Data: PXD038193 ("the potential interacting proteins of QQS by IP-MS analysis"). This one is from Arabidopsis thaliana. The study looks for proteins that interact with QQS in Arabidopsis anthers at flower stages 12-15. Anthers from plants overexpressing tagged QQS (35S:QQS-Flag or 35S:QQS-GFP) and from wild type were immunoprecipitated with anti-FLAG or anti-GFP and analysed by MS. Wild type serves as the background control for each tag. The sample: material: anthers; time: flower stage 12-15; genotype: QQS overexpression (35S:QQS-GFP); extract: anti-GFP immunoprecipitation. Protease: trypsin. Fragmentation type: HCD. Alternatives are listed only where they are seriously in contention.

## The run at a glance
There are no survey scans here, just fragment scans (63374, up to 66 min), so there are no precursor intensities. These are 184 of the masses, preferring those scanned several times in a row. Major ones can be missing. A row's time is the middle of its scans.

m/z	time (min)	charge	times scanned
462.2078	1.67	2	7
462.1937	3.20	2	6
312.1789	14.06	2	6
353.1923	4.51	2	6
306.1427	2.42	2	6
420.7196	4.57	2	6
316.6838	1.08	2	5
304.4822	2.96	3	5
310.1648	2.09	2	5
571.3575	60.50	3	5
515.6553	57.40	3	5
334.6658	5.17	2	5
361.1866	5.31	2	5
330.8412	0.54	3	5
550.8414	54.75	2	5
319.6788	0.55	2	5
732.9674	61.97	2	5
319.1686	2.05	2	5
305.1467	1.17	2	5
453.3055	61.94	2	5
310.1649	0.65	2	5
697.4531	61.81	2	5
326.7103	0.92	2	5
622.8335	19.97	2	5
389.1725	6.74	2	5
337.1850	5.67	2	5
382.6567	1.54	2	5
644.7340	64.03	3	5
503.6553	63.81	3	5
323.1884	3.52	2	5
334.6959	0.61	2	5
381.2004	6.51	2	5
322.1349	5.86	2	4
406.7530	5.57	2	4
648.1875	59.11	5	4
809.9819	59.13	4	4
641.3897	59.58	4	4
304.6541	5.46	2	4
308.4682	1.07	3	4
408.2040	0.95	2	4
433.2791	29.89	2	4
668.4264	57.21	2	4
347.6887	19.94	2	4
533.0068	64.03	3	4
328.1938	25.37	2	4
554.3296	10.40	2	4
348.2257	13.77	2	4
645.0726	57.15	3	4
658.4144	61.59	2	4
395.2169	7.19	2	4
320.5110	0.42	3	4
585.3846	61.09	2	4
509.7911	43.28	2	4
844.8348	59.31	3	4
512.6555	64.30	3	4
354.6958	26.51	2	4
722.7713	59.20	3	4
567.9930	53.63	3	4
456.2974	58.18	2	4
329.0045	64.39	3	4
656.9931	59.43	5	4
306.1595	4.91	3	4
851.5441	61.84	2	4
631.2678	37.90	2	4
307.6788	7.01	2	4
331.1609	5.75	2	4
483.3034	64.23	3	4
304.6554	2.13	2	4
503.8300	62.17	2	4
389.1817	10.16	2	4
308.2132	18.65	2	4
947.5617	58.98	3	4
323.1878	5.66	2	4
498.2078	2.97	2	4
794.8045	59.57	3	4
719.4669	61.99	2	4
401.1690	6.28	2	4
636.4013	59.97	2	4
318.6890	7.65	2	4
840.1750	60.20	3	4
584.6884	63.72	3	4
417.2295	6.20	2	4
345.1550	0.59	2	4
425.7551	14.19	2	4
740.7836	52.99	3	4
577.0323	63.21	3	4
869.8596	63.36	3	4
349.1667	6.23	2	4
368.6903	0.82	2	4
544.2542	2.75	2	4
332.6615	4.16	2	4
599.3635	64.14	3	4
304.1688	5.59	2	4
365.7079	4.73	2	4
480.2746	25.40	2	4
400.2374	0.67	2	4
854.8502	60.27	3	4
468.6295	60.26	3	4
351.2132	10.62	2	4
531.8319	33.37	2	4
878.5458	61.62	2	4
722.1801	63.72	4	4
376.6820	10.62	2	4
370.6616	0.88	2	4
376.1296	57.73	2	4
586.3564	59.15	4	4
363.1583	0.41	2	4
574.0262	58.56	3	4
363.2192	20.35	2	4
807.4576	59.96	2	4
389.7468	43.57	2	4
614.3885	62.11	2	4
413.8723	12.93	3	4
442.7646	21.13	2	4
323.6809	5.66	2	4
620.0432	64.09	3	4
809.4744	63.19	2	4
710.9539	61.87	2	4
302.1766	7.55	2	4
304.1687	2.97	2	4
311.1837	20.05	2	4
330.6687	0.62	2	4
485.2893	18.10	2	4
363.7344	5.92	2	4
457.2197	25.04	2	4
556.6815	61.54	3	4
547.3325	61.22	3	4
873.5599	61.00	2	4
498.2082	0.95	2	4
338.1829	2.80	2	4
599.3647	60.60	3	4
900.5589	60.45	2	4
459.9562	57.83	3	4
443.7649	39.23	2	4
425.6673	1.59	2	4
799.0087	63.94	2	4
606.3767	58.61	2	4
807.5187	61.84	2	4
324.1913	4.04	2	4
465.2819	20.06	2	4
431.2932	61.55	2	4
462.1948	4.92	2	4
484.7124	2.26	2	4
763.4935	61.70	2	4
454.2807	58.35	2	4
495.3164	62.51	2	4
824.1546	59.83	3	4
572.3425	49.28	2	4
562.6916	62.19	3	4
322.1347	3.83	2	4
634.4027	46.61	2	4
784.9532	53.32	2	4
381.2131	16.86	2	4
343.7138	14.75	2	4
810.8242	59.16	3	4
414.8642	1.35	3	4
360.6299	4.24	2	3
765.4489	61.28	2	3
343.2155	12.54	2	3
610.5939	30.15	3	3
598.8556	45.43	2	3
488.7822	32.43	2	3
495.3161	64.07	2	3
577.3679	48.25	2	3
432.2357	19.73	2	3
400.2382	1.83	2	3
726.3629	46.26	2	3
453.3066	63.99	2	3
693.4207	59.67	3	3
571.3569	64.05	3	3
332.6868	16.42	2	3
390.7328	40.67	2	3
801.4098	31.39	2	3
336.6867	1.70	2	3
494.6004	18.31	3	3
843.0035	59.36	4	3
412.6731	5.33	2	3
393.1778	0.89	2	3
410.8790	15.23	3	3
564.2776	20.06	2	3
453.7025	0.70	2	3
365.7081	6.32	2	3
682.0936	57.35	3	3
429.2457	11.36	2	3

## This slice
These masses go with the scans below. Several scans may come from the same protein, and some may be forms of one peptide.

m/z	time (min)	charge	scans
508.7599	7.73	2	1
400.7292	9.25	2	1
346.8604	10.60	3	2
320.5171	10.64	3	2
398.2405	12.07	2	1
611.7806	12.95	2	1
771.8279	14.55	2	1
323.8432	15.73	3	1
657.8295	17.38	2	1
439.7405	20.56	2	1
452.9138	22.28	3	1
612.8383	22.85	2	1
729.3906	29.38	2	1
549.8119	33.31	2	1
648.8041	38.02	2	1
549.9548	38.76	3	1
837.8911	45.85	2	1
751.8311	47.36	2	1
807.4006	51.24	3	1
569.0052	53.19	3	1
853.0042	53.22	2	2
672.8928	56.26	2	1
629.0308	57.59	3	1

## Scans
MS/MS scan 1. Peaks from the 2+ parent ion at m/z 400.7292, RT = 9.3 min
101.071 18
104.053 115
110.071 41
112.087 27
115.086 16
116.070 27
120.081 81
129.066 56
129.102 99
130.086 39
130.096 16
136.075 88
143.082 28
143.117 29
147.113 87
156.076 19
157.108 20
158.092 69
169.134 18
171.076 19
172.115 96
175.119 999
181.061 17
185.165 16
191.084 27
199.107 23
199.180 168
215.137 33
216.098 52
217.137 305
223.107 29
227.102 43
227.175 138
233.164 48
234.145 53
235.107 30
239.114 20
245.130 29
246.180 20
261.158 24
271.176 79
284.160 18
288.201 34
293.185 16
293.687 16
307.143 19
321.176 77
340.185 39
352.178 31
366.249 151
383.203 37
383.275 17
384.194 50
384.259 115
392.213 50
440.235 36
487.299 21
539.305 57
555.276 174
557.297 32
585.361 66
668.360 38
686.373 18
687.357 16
Shortlist: {"TNPEIVK": "low"}
Source protein: Coatomer subunit gamma (At4g34450, Q0WW26), if the peptide is right
Peak assignments:
| m/z | ion |
|---|---|
| 129.102 | y1-H2O |
| 130.086 | y1-NH3 |
| 147.113 | y1 |
| 216.098 | b2 |
| 246.180 | y2 |
| 293.185 | y5^2 |
| 392.213 | precursor-NH3^2 |
| 555.276 | b5 |
| 585.361 | y5 |

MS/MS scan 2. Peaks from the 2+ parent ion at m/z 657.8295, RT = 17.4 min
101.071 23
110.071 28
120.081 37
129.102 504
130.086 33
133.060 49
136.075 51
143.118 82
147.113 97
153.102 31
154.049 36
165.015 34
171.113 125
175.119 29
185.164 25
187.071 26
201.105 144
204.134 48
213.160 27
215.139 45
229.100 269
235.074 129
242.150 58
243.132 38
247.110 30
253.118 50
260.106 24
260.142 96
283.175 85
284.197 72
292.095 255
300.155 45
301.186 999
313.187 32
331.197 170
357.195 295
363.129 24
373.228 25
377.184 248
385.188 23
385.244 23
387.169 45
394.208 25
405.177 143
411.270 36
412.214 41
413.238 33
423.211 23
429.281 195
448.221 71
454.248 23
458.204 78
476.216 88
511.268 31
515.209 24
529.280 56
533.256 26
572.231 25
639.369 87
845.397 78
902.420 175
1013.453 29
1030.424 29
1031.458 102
Shortlist: {"LGIEGPNTSDPSK": "very high"}
Source protein: Coatomer subunit gamma (At4g34450, Q0WW26)
Peak assignments:
| m/z | ion |
|---|---|
| 129.102 | y1-H2O |
| 130.086 | y1-NH3 |
| 143.118 | a2 |
| 147.113 | y1 |
| 153.102 | b2-H2O |
| 171.113 | b2 |
| 284.197 | b3 |
| 313.187 | y3-H2O |
| 331.197 | y3 |
| 385.244 | a4 |
| 413.238 | b4 |
| 533.256 | y5 |
| 845.397 | y8 |
| 902.420 | y9 |
| 1013.453 | y10-H2O |
| 1031.458 | y10 |

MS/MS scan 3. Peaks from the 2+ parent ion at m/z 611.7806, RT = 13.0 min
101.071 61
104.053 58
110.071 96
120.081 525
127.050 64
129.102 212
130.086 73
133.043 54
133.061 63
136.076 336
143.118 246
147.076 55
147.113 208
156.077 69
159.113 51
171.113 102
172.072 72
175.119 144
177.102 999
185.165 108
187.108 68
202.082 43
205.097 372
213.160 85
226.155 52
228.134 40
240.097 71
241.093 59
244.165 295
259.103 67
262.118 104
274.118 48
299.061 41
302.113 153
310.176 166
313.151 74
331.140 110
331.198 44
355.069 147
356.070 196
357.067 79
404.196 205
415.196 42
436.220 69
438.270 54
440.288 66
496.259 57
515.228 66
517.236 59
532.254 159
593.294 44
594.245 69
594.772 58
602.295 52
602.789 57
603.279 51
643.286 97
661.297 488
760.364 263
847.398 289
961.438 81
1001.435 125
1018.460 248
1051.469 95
Shortlist: {"GFGNSVEQC(cam)PK": "very high"}
Source protein: DENN domain and WD repeat-containing protein SCD1 (SCD1, Q8RXA7)
Peak assignments:
| m/z | ion |
|---|---|
| 101.071 | immonium Q |
| 120.081 | immonium F |
| 129.102 | y1-H2O |
| 130.086 | y1-NH3 |
| 133.043 | immonium C(cam) |
| 147.113 | y1 |
| 159.113 | internal SV-CO |
| 172.072 | internal GN |
| 177.102 | a2 |
| 187.108 | internal SV |
| 202.082 | internal NS |
| 205.097 | b2 |
| 226.155 | y2-H2O |
| 241.093 | internal GNS-H2O |
| 244.165 | y2 |
| 259.103 | internal GNS |
| 262.118 | b3 |
| 404.196 | y3 |
| 415.196 | y7-H2O^2 |
| 515.228 | y4-NH3 |
| 532.254 | y4 |
| 643.286 | y5-H2O |
| 661.297 | y5 |
| 760.364 | y6 |
| 847.398 | y7 |
| 961.438 | y8 |
| 1001.435 | y9-NH3 |
| 1018.460 | y9 |

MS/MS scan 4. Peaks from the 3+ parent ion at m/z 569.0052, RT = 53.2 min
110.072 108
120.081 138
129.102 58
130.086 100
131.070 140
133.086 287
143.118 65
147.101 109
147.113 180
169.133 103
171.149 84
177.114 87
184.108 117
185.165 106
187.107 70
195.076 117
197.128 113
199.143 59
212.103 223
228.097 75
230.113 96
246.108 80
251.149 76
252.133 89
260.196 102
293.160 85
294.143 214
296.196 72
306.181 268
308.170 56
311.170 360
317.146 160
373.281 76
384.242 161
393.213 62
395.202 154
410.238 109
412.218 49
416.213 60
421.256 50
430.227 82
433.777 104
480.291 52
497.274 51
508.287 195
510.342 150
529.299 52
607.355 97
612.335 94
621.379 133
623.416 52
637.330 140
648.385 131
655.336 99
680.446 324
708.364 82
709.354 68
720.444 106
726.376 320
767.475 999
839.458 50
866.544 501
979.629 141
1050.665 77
Shortlist: {"NPVVSSAALVSGLHLLK": "very high"}
Source protein: Coatomer subunit gamma (At4g34450, Q0WW26)
Peak assignments:
| m/z | ion |
|---|---|
| 110.072 | immonium H |
| 129.102 | y1-H2O |
| 130.086 | y1-NH3 |
| 147.113 | y1 |
| 169.133 | internal PV-CO |
| 171.149 | internal VV-CO |
| 184.108 | a2 |
| 187.107 | internal VS |
| 195.076 | b2-NH3 |
| 197.128 | internal PV |
| 199.143 | internal VV |
| 212.103 | b2 |
| 228.097 | internal SSA-H2O |
| 230.113 | internal SAA |
| 246.108 | internal SSA |
| 251.149 | internal LH |
| 260.196 | y2 |
| 293.160 | b3-H2O |
| 294.143 | b3-NH3 |
| 296.196 | internal PVV |
| 308.170 | internal GLH |
| 311.170 | b3 |
| 317.146 | internal SSAA |
| 373.281 | y3 |
| 384.242 | y7^2 |
| 393.213 | b4-NH3 |
| 395.202 | internal SGLH |
| 410.238 | b4 |
| 421.256 | internal GLHL |
| 433.777 | y8^2 |
| 497.274 | b5 |
| 510.342 | y4 |
| 623.416 | y5 |
| 637.330 | b7-H2O |
| 648.385 | y13^2 |
| 655.336 | b7 |
| 680.446 | y6 |
| 708.364 | b8-H2O |
| 709.354 | b8-NH3 |
| 726.376 | b8 |
| 767.475 | y7 |
| 839.458 | b9 |
| 866.544 | y8 |
| 979.629 | y9 |
| 1050.665 | y10 |

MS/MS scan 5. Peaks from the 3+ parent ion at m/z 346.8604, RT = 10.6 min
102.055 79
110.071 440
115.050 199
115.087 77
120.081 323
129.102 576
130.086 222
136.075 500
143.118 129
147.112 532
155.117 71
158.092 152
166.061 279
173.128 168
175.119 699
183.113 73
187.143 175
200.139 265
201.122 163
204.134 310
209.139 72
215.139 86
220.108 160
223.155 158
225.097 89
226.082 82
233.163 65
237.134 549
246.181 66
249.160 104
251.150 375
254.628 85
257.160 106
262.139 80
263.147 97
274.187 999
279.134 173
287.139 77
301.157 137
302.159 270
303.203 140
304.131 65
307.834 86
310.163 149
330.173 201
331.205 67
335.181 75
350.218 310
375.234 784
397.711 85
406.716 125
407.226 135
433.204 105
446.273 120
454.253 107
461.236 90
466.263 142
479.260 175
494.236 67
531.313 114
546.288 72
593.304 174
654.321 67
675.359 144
Shortlist: {"VHLENATVR": "very high"}
Source protein: Coatomer subunit gamma (At4g34450, Q0WW26)
Peak assignments:
| m/z | ion |
|---|---|
| 102.055 | immonium E |
| 110.071 | immonium H |
| 158.092 | y1-NH3 |
| 175.119 | y1 |
| 209.139 | a2 |
| 237.134 | b2 |
| 257.160 | y2-NH3 |
| 274.187 | y2 |
| 350.218 | b3 |
| 375.234 | y3 |
| 446.273 | y4 |
| 479.260 | b4 |
| 494.236 | internal HLEN |
| 593.304 | b5 |

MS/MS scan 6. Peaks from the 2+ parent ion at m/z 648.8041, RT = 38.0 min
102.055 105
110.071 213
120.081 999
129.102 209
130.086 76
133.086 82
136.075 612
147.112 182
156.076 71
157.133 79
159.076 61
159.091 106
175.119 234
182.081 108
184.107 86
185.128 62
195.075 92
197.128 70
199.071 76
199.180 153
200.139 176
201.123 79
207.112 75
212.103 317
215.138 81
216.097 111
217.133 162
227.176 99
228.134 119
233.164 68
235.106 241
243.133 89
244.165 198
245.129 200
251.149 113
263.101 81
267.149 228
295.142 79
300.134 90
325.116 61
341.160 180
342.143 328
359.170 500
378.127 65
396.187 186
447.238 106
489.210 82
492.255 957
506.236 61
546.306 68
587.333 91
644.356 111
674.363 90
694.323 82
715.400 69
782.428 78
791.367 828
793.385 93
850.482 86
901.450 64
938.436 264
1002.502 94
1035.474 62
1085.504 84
Shortlist: {"NPFFPSDPYGR": "very high"}
Source protein: Glutathione S-transferase U20 (GSTU20, Q8L7C9)
Peak assignments:
| m/z | ion |
|---|---|
| 120.081 | immonium F |
| 136.075 | immonium Y |
| 175.119 | y1 |
| 184.107 | a2 |
| 195.075 | b2-NH3 |
| 212.103 | b2 |
| 217.133 | internal PF-CO |
| 245.129 | internal PF |
| 295.142 | y5-H2O^2 |
| 341.160 | b3-H2O |
| 342.143 | b3-NH3 |
| 359.170 | b3 |
| 396.187 | y7^2 |
| 489.210 | b4-NH3 |
| 492.255 | y4 |
| 506.236 | b4 |
| 791.367 | y7 |
| 938.436 | y8 |
| 1085.504 | y9 |

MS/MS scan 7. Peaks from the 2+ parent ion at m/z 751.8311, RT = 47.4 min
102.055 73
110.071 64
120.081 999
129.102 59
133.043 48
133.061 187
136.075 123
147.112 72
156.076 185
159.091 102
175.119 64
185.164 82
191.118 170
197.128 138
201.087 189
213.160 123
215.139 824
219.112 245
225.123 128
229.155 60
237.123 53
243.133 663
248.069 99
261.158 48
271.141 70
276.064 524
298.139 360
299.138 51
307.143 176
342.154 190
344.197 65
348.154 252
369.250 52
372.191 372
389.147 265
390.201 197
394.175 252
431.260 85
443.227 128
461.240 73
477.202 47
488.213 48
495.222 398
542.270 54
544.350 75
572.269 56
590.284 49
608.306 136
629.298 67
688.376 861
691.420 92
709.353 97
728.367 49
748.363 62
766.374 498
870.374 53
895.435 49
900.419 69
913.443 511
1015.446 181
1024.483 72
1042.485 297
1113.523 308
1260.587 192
Shortlist: {"DC(cam)LVDGDVSSLWH": "very high"}
Source protein: Vacuolar protein-sorting-associated protein 33 homolog (VPS33, Q94KJ7)
Peak assignments:
| m/z | ion |
|---|---|
| 110.071 | immonium H |
| 133.043 | immonium C(cam) |
| 156.076 | y1 |
| 159.091 | immonium W |
| 248.069 | a2 |
| 276.064 | b2 |
| 342.154 | y2 |
| 389.147 | b3 |
| 488.213 | b4 |
| 542.270 | y4 |
| 629.298 | y5 |
| 728.367 | y6 |
| 900.419 | y8 |
| 1015.446 | y9 |

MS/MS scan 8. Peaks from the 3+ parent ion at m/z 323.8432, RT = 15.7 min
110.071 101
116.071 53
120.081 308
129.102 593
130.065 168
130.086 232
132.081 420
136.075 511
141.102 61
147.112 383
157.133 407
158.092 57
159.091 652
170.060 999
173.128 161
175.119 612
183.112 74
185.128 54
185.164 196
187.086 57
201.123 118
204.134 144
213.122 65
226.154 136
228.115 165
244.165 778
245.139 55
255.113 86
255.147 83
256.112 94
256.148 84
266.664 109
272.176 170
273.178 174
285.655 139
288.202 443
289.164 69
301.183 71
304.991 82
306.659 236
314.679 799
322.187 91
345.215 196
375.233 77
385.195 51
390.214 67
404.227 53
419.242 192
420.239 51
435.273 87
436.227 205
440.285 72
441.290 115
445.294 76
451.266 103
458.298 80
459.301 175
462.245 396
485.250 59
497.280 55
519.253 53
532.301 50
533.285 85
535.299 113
Shortlist: {"KQFDYIR": "high"}
Source protein: Vacuolar protein-sorting-associated protein 33 homolog (VPS33, Q94KJ7)
Peak assignments:
| m/z | ion |
|---|---|
| 120.081 | b2-H2O^2 |
| 136.075 | immonium Y |
| 158.092 | y1-NH3 |
| 175.119 | y1 |
| 288.202 | y2 |
| 404.227 | b3 |
| 451.266 | y3 |
| 519.253 | b4 |

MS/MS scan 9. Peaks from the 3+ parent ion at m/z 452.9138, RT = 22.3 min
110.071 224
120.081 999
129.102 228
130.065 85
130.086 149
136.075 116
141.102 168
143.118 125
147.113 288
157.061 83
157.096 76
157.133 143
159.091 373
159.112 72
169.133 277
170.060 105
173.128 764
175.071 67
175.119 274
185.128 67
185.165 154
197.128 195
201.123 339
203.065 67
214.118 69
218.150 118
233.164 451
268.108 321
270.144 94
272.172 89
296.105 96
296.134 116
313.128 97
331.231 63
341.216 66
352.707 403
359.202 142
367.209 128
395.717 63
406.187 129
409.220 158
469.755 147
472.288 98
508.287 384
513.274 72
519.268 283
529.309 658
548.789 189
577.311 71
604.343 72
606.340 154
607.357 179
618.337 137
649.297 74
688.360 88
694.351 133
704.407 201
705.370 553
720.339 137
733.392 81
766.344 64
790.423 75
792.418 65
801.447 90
Shortlist: {"FIASHIQNDIAK": "very high"}
Source protein: Vacuolar protein-sorting-associated protein 33 homolog (VPS33, Q94KJ7)
Peak assignments:
| m/z | ion |
|---|---|
| 110.071 | immonium H |
| 120.081 | immonium F |
| 129.102 | y1-H2O |
| 130.086 | y1-NH3 |
| 147.113 | y1 |
| 201.123 | y2-NH3 |
| 218.150 | y2 |
| 233.164 | a2 |
| 296.134 | internal ASH |
| 331.231 | y3 |
| 469.755 | y8^2 |
| 513.274 | y9^2 |
| 548.789 | y10^2 |
| 688.360 | y6 |
| 801.447 | y7 |
Looks chimeric with: SDPVVSFR (2+, m/z 453.74): y1 175.119, b2 203.065, y3 409.220, y4 508.287, y5 607.357, y6 704.407

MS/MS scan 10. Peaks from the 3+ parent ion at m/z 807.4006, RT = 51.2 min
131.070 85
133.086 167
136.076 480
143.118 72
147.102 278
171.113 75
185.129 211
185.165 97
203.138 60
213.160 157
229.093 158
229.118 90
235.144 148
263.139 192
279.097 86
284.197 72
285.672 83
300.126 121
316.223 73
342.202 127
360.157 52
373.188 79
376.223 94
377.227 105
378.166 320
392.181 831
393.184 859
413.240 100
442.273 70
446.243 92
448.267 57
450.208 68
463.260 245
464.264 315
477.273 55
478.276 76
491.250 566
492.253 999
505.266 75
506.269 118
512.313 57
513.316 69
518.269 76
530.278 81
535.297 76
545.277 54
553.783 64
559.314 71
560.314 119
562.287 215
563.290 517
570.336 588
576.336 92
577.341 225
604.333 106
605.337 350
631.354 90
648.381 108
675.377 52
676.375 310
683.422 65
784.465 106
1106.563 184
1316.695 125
Shortlist: {"AVMDLLGMQTC(cam)EGTETIPLNAR": "low"}
Source protein: Coatomer subunit gamma (At4g34450, Q0WW26), if the peptide is right
Peak assignments:
| m/z | ion |
|---|---|
| 143.118 | a2 |
| 171.113 | b2 |
| 285.672 | y5^2 |
| 570.336 | y5 |
| 683.422 | y6 |
| 784.465 | y7 |

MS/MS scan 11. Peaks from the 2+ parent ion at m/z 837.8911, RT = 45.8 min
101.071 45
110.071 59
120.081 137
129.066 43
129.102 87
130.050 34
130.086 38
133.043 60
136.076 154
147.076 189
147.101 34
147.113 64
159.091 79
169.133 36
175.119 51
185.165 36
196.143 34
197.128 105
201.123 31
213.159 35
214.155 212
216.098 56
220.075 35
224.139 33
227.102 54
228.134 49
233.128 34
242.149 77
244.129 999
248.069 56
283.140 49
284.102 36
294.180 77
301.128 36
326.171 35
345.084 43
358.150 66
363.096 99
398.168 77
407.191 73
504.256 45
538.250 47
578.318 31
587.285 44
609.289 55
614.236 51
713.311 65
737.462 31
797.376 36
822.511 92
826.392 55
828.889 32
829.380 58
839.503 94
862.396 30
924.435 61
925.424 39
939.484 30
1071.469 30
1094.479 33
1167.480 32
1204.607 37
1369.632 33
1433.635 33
Shortlist: {"QITNFM(ox)SDIADEFK": "very high"}
Source protein: Coatomer subunit gamma (At4g34450, Q0WW26)
Peak assignments:
| m/z | ion |
|---|---|
| 101.071 | a1 |
| 120.081 | immonium F |
| 129.102 | y1-H2O |
| 130.086 | y1-NH3 |
| 147.113 | y1 |
| 214.155 | a2 |
| 224.139 | b2-H2O |
| 242.149 | b2 |
| 294.180 | y2 |
| 326.171 | b3-NH3 |
| 538.250 | y4 |
| 587.285 | b5-NH3 |
| 609.289 | y5 |
| 828.889 | precursor-H2O^2 |
| 829.380 | precursor-NH3^2 |
| 924.435 | y8 |
| 1071.469 | y9 |
| 1369.632 | y12-CH4SO |
| 1433.635 | y12 |

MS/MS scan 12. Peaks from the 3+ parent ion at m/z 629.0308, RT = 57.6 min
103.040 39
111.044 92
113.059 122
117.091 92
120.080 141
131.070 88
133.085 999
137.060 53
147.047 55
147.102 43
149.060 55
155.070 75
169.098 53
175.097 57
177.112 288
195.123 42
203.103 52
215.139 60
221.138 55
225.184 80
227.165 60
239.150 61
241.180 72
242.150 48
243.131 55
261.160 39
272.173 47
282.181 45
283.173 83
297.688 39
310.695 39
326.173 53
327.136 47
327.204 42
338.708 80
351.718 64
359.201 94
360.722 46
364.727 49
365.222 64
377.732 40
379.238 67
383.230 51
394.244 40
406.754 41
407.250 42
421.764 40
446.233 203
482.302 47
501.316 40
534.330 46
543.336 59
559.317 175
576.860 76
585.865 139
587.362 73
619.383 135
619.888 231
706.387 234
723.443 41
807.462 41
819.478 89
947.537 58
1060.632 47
Shortlist: {"ELTPAITVLQLFLSSPR": "very high"}
Source protein: Coatomer subunit gamma (At4g34450, Q0WW26)
Peak assignments:
| m/z | ion |
|---|---|
| 120.080 | immonium F |
| 215.139 | a2 |
| 243.131 | b2 |
| 272.173 | y2 |
| 282.181 | internal PAI |
| 326.173 | b3-H2O |
| 359.201 | y3 |
| 383.230 | internal LTPA |
| 446.233 | y4 |
| 559.317 | y5 |
| 706.387 | y6 |
| 807.462 | b8-H2O |
| 819.478 | y7 |
| 947.537 | y8 |
| 1060.632 | y9 |

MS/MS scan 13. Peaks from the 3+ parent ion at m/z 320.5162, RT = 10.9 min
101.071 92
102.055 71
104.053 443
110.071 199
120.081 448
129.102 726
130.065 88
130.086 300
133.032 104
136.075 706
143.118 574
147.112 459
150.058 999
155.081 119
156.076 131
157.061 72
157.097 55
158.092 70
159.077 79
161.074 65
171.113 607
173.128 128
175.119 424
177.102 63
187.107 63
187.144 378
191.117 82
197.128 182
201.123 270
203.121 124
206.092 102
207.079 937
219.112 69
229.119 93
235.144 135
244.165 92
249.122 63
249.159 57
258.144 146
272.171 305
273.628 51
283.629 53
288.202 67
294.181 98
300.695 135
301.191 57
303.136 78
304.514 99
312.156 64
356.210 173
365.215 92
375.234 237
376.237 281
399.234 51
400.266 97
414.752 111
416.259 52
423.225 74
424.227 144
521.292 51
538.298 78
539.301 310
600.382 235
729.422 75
Shortlist: {"MVESLKPR": "very high"}
Source protein: Coatomer subunit gamma (At4g34450, Q0WW26)
Peak assignments:
| m/z | ion |
|---|---|
| 102.055 | immonium E |
| 104.053 | immonium M |
| 158.092 | y1-NH3 |
| 175.119 | y1 |
| 203.121 | a2 |
| 272.171 | y2 |
| 300.695 | y5^2 |
| 356.210 | y6-H2O^2 |
| 365.215 | y6^2 |
| 400.266 | y3 |
| 414.752 | y7^2 |
| 600.382 | y5 |
| 729.422 | y6 |

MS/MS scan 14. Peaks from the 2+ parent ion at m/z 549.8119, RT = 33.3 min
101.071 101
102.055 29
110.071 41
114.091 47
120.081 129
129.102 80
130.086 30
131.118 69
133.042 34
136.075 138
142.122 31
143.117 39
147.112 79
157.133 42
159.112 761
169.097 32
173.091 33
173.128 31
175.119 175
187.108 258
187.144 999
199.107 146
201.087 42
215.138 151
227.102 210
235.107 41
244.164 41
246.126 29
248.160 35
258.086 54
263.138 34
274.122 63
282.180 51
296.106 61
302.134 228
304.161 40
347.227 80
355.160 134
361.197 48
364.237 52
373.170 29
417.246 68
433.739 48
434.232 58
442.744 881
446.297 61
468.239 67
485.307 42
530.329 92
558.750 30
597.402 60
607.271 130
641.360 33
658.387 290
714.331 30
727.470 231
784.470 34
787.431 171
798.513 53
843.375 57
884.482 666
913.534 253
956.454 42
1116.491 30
Shortlist: {"TIPEQLLER": "very high"}
Source protein: Coatomer subunit gamma (At4g34450, Q0WW26)
Peak assignments:
| m/z | ion |
|---|---|
| 101.071 | immonium Q |
| 102.055 | immonium E |
| 175.119 | y1 |
| 187.144 | a2 |
| 199.107 | internal PE-CO |
| 215.138 | b2 |
| 227.102 | internal PE |
| 304.161 | y2 |
| 355.160 | internal PEQ |
| 417.246 | y3 |
| 433.739 | y7-H2O^2 |
| 434.232 | y7-NH3^2 |
| 442.744 | y7^2 |
| 530.329 | y4 |
| 641.360 | y5-NH3 |
| 658.387 | y5 |
| 787.431 | y6 |
| 884.482 | y7 |

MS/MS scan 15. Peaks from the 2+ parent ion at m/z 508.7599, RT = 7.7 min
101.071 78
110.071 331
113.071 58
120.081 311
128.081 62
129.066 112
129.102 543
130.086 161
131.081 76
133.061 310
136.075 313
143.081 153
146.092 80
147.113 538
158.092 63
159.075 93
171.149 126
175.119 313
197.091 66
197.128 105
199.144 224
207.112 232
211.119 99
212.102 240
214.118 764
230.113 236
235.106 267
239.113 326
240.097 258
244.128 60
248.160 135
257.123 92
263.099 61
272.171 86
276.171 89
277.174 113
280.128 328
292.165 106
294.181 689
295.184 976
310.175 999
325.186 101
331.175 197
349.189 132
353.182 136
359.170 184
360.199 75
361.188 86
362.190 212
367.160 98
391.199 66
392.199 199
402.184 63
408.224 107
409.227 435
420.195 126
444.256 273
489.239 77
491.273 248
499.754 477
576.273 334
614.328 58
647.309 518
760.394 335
Shortlist: {"QQIASENAR": "very high"}
Source protein: RNA-directed DNA methylation 4 (RDM4, Q8GYP3)
Peak assignments:
| m/z | ion |
|---|---|
| 101.071 | a1 |
| 158.092 | y1-NH3 |
| 175.119 | y1 |
| 239.113 | b2-H2O |
| 240.097 | b2-NH3 |
| 257.123 | b2 |
| 280.128 | y5-NH3^2 |
| 353.182 | b3-NH3 |
| 360.199 | y3 |
| 489.239 | y4 |
| 499.754 | precursor-H2O^2 |
| 576.273 | y5 |
| 647.309 | y6 |
| 760.394 | y7 |

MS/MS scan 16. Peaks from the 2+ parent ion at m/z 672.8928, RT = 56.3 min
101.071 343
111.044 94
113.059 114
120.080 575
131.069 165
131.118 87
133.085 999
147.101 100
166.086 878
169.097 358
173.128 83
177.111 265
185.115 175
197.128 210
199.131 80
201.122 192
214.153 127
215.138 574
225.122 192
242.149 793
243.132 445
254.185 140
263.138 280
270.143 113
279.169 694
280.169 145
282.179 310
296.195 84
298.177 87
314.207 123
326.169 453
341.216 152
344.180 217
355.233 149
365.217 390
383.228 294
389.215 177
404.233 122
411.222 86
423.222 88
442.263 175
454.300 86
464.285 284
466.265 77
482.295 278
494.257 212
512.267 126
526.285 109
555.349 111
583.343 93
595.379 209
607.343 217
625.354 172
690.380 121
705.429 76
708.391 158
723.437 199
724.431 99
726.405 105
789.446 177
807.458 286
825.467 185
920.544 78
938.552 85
Shortlist: {"ELTPAITVLQLF": "very high"}
Source protein: Coatomer subunit gamma (At4g34450, Q0WW26)
Peak assignments:
| m/z | ion |
|---|---|
| 101.071 | immonium Q |
| 120.080 | immonium F |
| 166.086 | y1 |
| 215.138 | a2 |
| 225.122 | b2-H2O |
| 243.132 | b2 |
| 270.143 | internal TPA |
| 279.169 | y2 |
| 282.179 | internal PAI |
| 296.195 | internal ITV-H2O |
| 314.207 | internal ITV |
| 326.169 | b3-H2O |
| 341.216 | internal VLQ |
| 344.180 | b3 |
| 355.233 | internal LQL |
| 383.228 | internal LTPA |
| 389.215 | y3-H2O |
| 423.222 | b4-H2O |
| 442.263 | internal TVLQ |
| 454.300 | internal VLQL |
| 482.295 | internal PAITV |
| 494.257 | b5-H2O |
| 512.267 | b5 |
| 595.379 | internal PAITVL |
| 607.343 | b6-H2O |
| 625.354 | b6 |
| 708.391 | b7-H2O |
| 726.405 | b7 |
| 807.458 | b8-H2O |
| 825.467 | b8 |
| 920.544 | b9-H2O |
| 938.552 | b9 |

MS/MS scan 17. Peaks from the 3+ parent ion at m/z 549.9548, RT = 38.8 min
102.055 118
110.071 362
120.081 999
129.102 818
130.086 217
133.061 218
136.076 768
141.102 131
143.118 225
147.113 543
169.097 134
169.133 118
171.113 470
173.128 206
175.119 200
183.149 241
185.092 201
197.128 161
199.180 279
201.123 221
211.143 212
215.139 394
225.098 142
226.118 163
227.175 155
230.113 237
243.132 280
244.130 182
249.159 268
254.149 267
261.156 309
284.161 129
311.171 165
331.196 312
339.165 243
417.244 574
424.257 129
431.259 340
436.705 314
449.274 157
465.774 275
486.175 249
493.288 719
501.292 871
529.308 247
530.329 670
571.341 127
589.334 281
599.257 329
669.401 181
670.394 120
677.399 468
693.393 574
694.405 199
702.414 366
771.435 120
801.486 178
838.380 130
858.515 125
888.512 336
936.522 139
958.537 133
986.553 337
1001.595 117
Shortlist: {"SHTC(cam)LLSGVYIGNVK": "very high"}
Source protein: Coatomer subunit gamma (At4g34450, Q0WW26)
Peak assignments:
| m/z | ion |
|---|---|
| 110.071 | immonium H |
| 129.102 | y1-H2O |
| 130.086 | y1-NH3 |
| 136.076 | immonium Y |
| 147.113 | y1 |
| 225.098 | b2 |
| 226.118 | internal SGV-H2O |
| 244.130 | internal SGV |
| 417.244 | y4 |
| 486.175 | b4 |
| 530.329 | y5 |
| 599.257 | b5 |
| 693.393 | y6 |
| 838.380 | b8-H2O |
| 936.522 | y9 |
Looks chimeric with: LPSVLSGLQGK (2+, m/z 549.83): b2 211.143, y6 589.334, y7 702.414, y8 801.486, y9 888.512

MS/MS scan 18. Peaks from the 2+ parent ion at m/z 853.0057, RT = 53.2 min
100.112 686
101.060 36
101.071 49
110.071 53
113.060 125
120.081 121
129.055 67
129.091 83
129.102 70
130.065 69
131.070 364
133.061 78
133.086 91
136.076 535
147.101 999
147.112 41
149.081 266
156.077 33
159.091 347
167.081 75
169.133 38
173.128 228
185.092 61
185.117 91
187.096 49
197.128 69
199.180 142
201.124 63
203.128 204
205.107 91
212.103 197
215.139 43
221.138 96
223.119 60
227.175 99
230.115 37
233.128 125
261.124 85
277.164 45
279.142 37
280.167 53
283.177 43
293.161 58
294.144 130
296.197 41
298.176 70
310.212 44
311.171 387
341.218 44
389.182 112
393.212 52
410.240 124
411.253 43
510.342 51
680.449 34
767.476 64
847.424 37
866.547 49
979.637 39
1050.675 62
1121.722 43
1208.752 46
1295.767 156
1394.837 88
The same neutral mass as scan 4, at another charge and at about the same time. Shared peaks include that scan's b4, y1, y4, y6, y7, y8, y9 and y10.
Shortlist: {"NPVVSSAALVSGLHLLK": "very high"}
Source protein: Coatomer subunit gamma (At4g34450, Q0WW26)
Peak assignments:
| m/z | ion |
|---|---|
| 110.071 | immonium H |
| 129.102 | y1-H2O |
| 147.112 | y1 |
| 212.103 | b2 |
| 230.115 | internal SAA |
| 283.177 | a3 |
| 293.161 | b3-H2O |
| 294.144 | b3-NH3 |
| 296.197 | internal PVV |
| 311.171 | b3 |
| 393.212 | b4-NH3 |
| 410.240 | b4 |
| 510.342 | y4 |
| 680.449 | y6 |
| 767.476 | y7 |
| 866.547 | y8 |
| 979.637 | y9 |
| 1050.675 | y10 |
| 1121.722 | y11 |
| 1208.752 | y12 |
| 1295.767 | y13 |
| 1394.837 | y14 |

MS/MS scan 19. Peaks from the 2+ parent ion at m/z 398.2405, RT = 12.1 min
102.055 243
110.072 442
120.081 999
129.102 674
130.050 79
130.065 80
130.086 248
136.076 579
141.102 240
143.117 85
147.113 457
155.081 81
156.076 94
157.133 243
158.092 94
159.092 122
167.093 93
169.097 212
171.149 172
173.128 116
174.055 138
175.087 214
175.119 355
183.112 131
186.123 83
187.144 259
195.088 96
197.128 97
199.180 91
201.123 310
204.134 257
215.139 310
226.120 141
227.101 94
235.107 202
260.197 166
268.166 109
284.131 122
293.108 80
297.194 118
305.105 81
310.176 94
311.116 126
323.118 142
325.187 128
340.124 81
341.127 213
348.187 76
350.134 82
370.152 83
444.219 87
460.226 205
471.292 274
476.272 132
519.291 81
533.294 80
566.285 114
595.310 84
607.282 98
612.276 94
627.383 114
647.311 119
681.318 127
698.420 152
Shortlist: {"PAGVPAVGK": "very high"}
Source protein: Coatomer subunit gamma (At4g34450, Q0WW26)
Peak assignments:
| m/z | ion |
|---|---|
| 129.102 | y1-H2O |
| 130.086 | y1-NH3 |
| 141.102 | a2 |
| 147.113 | y1 |
| 169.097 | b2 |
| 186.123 | y2-H2O |
| 204.134 | y2 |
| 226.120 | b3 |
| 297.194 | a4 |
| 325.187 | b4 |
| 471.292 | y5 |
| 627.383 | y7 |
| 698.420 | y8 |

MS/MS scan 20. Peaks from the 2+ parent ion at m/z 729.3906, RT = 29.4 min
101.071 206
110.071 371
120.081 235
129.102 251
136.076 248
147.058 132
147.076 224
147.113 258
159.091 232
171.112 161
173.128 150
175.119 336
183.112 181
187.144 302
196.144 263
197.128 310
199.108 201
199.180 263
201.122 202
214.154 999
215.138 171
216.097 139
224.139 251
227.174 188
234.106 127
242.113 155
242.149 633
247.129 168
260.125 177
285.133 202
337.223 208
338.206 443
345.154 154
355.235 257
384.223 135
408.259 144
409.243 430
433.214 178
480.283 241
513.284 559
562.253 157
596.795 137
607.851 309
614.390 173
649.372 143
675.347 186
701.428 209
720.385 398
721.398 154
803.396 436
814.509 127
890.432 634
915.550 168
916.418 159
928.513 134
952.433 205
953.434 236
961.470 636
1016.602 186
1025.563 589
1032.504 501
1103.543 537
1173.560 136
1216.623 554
Shortlist: {"QILAAASGALESNGR": "very high"}
Source protein: DENN domain and WD repeat-containing protein SCD1 (SCD1, Q8RXA7)
Peak assignments:
| m/z | ion |
|---|---|
| 101.071 | a1 |
| 175.119 | y1 |
| 199.180 | internal IL-CO |
| 214.154 | a2 |
| 216.097 | internal ASG |
| 224.139 | b2-H2O |
| 227.174 | internal IL |
| 242.149 | b2 |
| 337.223 | b3-H2O |
| 338.206 | b3-NH3 |
| 355.235 | b3 |
| 408.259 | b4-H2O |
| 409.243 | b4-NH3 |
| 433.214 | y4 |
| 480.283 | b5-NH3 |
| 562.253 | y5 |
| 675.347 | y6 |
| 720.385 | precursor-H2O^2 |
| 803.396 | y8 |
| 890.432 | y9 |
| 961.470 | y10 |
| 1025.563 | b11 |
| 1032.504 | y11 |
| 1103.543 | y12 |
| 1216.623 | y13 |

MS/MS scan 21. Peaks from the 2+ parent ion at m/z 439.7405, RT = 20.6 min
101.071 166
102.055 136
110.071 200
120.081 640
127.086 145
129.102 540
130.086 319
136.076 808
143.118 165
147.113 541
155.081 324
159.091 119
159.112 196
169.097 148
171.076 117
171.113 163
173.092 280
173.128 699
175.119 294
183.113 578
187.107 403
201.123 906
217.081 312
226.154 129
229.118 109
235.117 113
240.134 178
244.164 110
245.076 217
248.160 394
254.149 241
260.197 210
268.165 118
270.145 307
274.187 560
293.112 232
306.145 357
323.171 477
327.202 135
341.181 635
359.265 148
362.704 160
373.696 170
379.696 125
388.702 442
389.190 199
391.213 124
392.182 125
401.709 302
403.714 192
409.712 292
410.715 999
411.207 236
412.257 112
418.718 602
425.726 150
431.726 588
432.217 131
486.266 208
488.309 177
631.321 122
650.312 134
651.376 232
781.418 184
Shortlist: {"PGPHLETK": "moderate"}
Source protein: Vacuolar protein-sorting-associated protein 33 homolog (VPS33, Q94KJ7), if the peptide is right
Peak assignments:
| m/z | ion |
|---|---|
| 102.055 | immonium E |
| 110.071 | immonium H |
| 127.086 | a2 |
| 129.102 | y1-H2O |
| 130.086 | y1-NH3 |
| 147.113 | y1 |
| 155.081 | b2 |
| 248.160 | y2 |
| 362.704 | y6^2 |
| 389.190 | b4 |
| 391.213 | y7^2 |
| 631.321 | b6 |
| 781.418 | y7 |

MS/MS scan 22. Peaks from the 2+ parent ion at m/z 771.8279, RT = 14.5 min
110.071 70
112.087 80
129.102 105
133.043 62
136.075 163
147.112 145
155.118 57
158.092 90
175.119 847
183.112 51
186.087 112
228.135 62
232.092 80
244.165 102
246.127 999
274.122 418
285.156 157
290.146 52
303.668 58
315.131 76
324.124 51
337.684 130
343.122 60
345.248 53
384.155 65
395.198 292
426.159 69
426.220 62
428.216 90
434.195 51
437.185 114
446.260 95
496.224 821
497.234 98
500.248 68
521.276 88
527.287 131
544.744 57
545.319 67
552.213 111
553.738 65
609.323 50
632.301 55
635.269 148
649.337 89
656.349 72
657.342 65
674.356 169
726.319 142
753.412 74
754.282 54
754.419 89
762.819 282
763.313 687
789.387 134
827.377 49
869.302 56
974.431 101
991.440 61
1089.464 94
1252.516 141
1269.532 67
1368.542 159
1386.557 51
Shortlist: {"C(cam)IYDSDDEVRDR": "very high"}
Source protein: Coatomer subunit gamma (At4g34450, Q0WW26)
Peak assignments:
| m/z | ion |
|---|---|
| 112.087 | immonium R-NH3 |
| 133.043 | a1 |
| 136.075 | immonium Y |
| 158.092 | y1-NH3 |
| 175.119 | y1 |
| 246.127 | a2 |
| 274.122 | b2 |
| 290.146 | y2 |
| 395.198 | y6^2 |
| 437.185 | b3 |
| 496.224 | y8^2 |
| 500.248 | internal DEVR |
| 545.319 | y4 |
| 552.213 | b4 |
| 553.738 | y9^2 |
| 635.269 | y10^2 |
| 656.349 | y5-H2O |
| 674.356 | y5 |
| 754.282 | b6 |
| 762.819 | precursor-H2O^2 |
| 763.313 | precursor-NH3^2 |
| 789.387 | y6 |
| 869.302 | b7 |
| 974.431 | y8-NH3 |
| 991.440 | y8 |
| 1252.516 | y10-NH3 |
| 1269.532 | y10 |
| 1368.542 | b11 |

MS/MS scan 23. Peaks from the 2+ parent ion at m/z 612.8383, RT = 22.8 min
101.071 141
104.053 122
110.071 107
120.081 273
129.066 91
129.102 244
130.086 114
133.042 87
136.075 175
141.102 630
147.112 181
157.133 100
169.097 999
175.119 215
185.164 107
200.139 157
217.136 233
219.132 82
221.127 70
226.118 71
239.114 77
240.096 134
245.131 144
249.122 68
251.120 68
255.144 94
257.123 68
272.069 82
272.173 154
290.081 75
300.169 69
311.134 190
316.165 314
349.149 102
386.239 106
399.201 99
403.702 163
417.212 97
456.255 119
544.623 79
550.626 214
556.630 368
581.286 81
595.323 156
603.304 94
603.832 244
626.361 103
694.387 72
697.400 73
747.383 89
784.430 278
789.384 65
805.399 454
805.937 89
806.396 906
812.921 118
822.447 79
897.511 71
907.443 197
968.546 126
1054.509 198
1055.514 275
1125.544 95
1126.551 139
Shortlist: {"QQAISAGLPSPR": "very high"}
Source protein: DENN domain and WD repeat-containing protein SCD1 (SCD1, Q8RXA7)
Peak assignments:
| m/z | ion |
|---|---|
| 101.071 | a1 |
| 175.119 | y1 |
| 239.114 | b2-H2O |
| 240.096 | b2-NH3 |
| 255.144 | y2-NH3 |
| 257.123 | b2 |
| 272.173 | y2 |
| 300.169 | a3 |
| 311.134 | b3-NH3 |
| 456.255 | y4 |
| 603.832 | precursor-H2O^2 |
| 626.361 | y6 |
| 697.400 | y7 |
| 784.430 | y8 |
| 897.511 | y9 |
| 968.546 | y10 |

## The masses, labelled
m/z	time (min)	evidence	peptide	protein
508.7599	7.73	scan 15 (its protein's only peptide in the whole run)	QQIASENAR	RDM4 (rests on one peptide)
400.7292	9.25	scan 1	TNPEIVK (uncertain)	At4g34450, if the peptide is right
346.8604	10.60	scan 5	VHLENATVR	At4g34450
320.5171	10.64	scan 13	MVESLKPR	At4g34450
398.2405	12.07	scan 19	PAGVPAVGK	At4g34450
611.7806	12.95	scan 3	GFGNSVEQC(cam)PK	SCD1
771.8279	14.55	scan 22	C(cam)IYDSDDEVRDR	At4g34450
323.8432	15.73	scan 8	KQFDYIR	VPS33
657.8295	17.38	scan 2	LGIEGPNTSDPSK	At4g34450
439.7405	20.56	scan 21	PGPHLETK (uncertain)	VPS33, if the peptide is right
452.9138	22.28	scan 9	FIASHIQNDIAK	VPS33
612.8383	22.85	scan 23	QQAISAGLPSPR	SCD1
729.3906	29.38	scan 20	QILAAASGALESNGR	SCD1
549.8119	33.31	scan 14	TIPEQLLER	At4g34450
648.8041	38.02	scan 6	NPFFPSDPYGR	GSTU20
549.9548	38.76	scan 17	SHTC(cam)LLSGVYIGNVK	At4g34450
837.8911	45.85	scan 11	QITNFM(ox)SDIADEFK	At4g34450
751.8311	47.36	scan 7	DC(cam)LVDGDVSSLWH	VPS33
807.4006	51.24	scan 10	AVMDLLGMQTC(cam)EGTETIPLNAR (uncertain)	At4g34450, if the peptide is right
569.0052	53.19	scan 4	NPVVSSAALVSGLHLLK	At4g34450
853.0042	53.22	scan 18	NPVVSSAALVSGLHLLK	At4g34450
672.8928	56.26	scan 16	ELTPAITVLQLF	At4g34450
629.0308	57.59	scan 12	ELTPAITVLQLFLSSPR	At4g34450

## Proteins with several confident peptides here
- Scans 2, 4, 5, 11, 12, 13, 14, 16, 17, 18, 19 and 22: 11 peptides of Coatomer subunit gamma (At4g34450, Q0WW26). These scans cover residues 154-170, 289-305, 368-381, 464-476, 485-493, 506-513, 521-532, 676-684, 723-731 and 833-847 of its 886 residues. Scans 1 and 10 may belong here too.
- Scans 3, 20 and 23: 3 peptides of DENN domain and WD repeat-containing protein SCD1 (SCD1, Q8RXA7). These scans cover residues 345-355, 502-516 and 761-772 of its 1187 residues.
- Scans 7, 8 and 9: 3 peptides of Vacuolar protein-sorting-associated protein 33 homolog (VPS33, Q94KJ7). These scans cover residues 92-103, 161-173 and 411-417 of its 592 residues. Scan 21 may belong here too.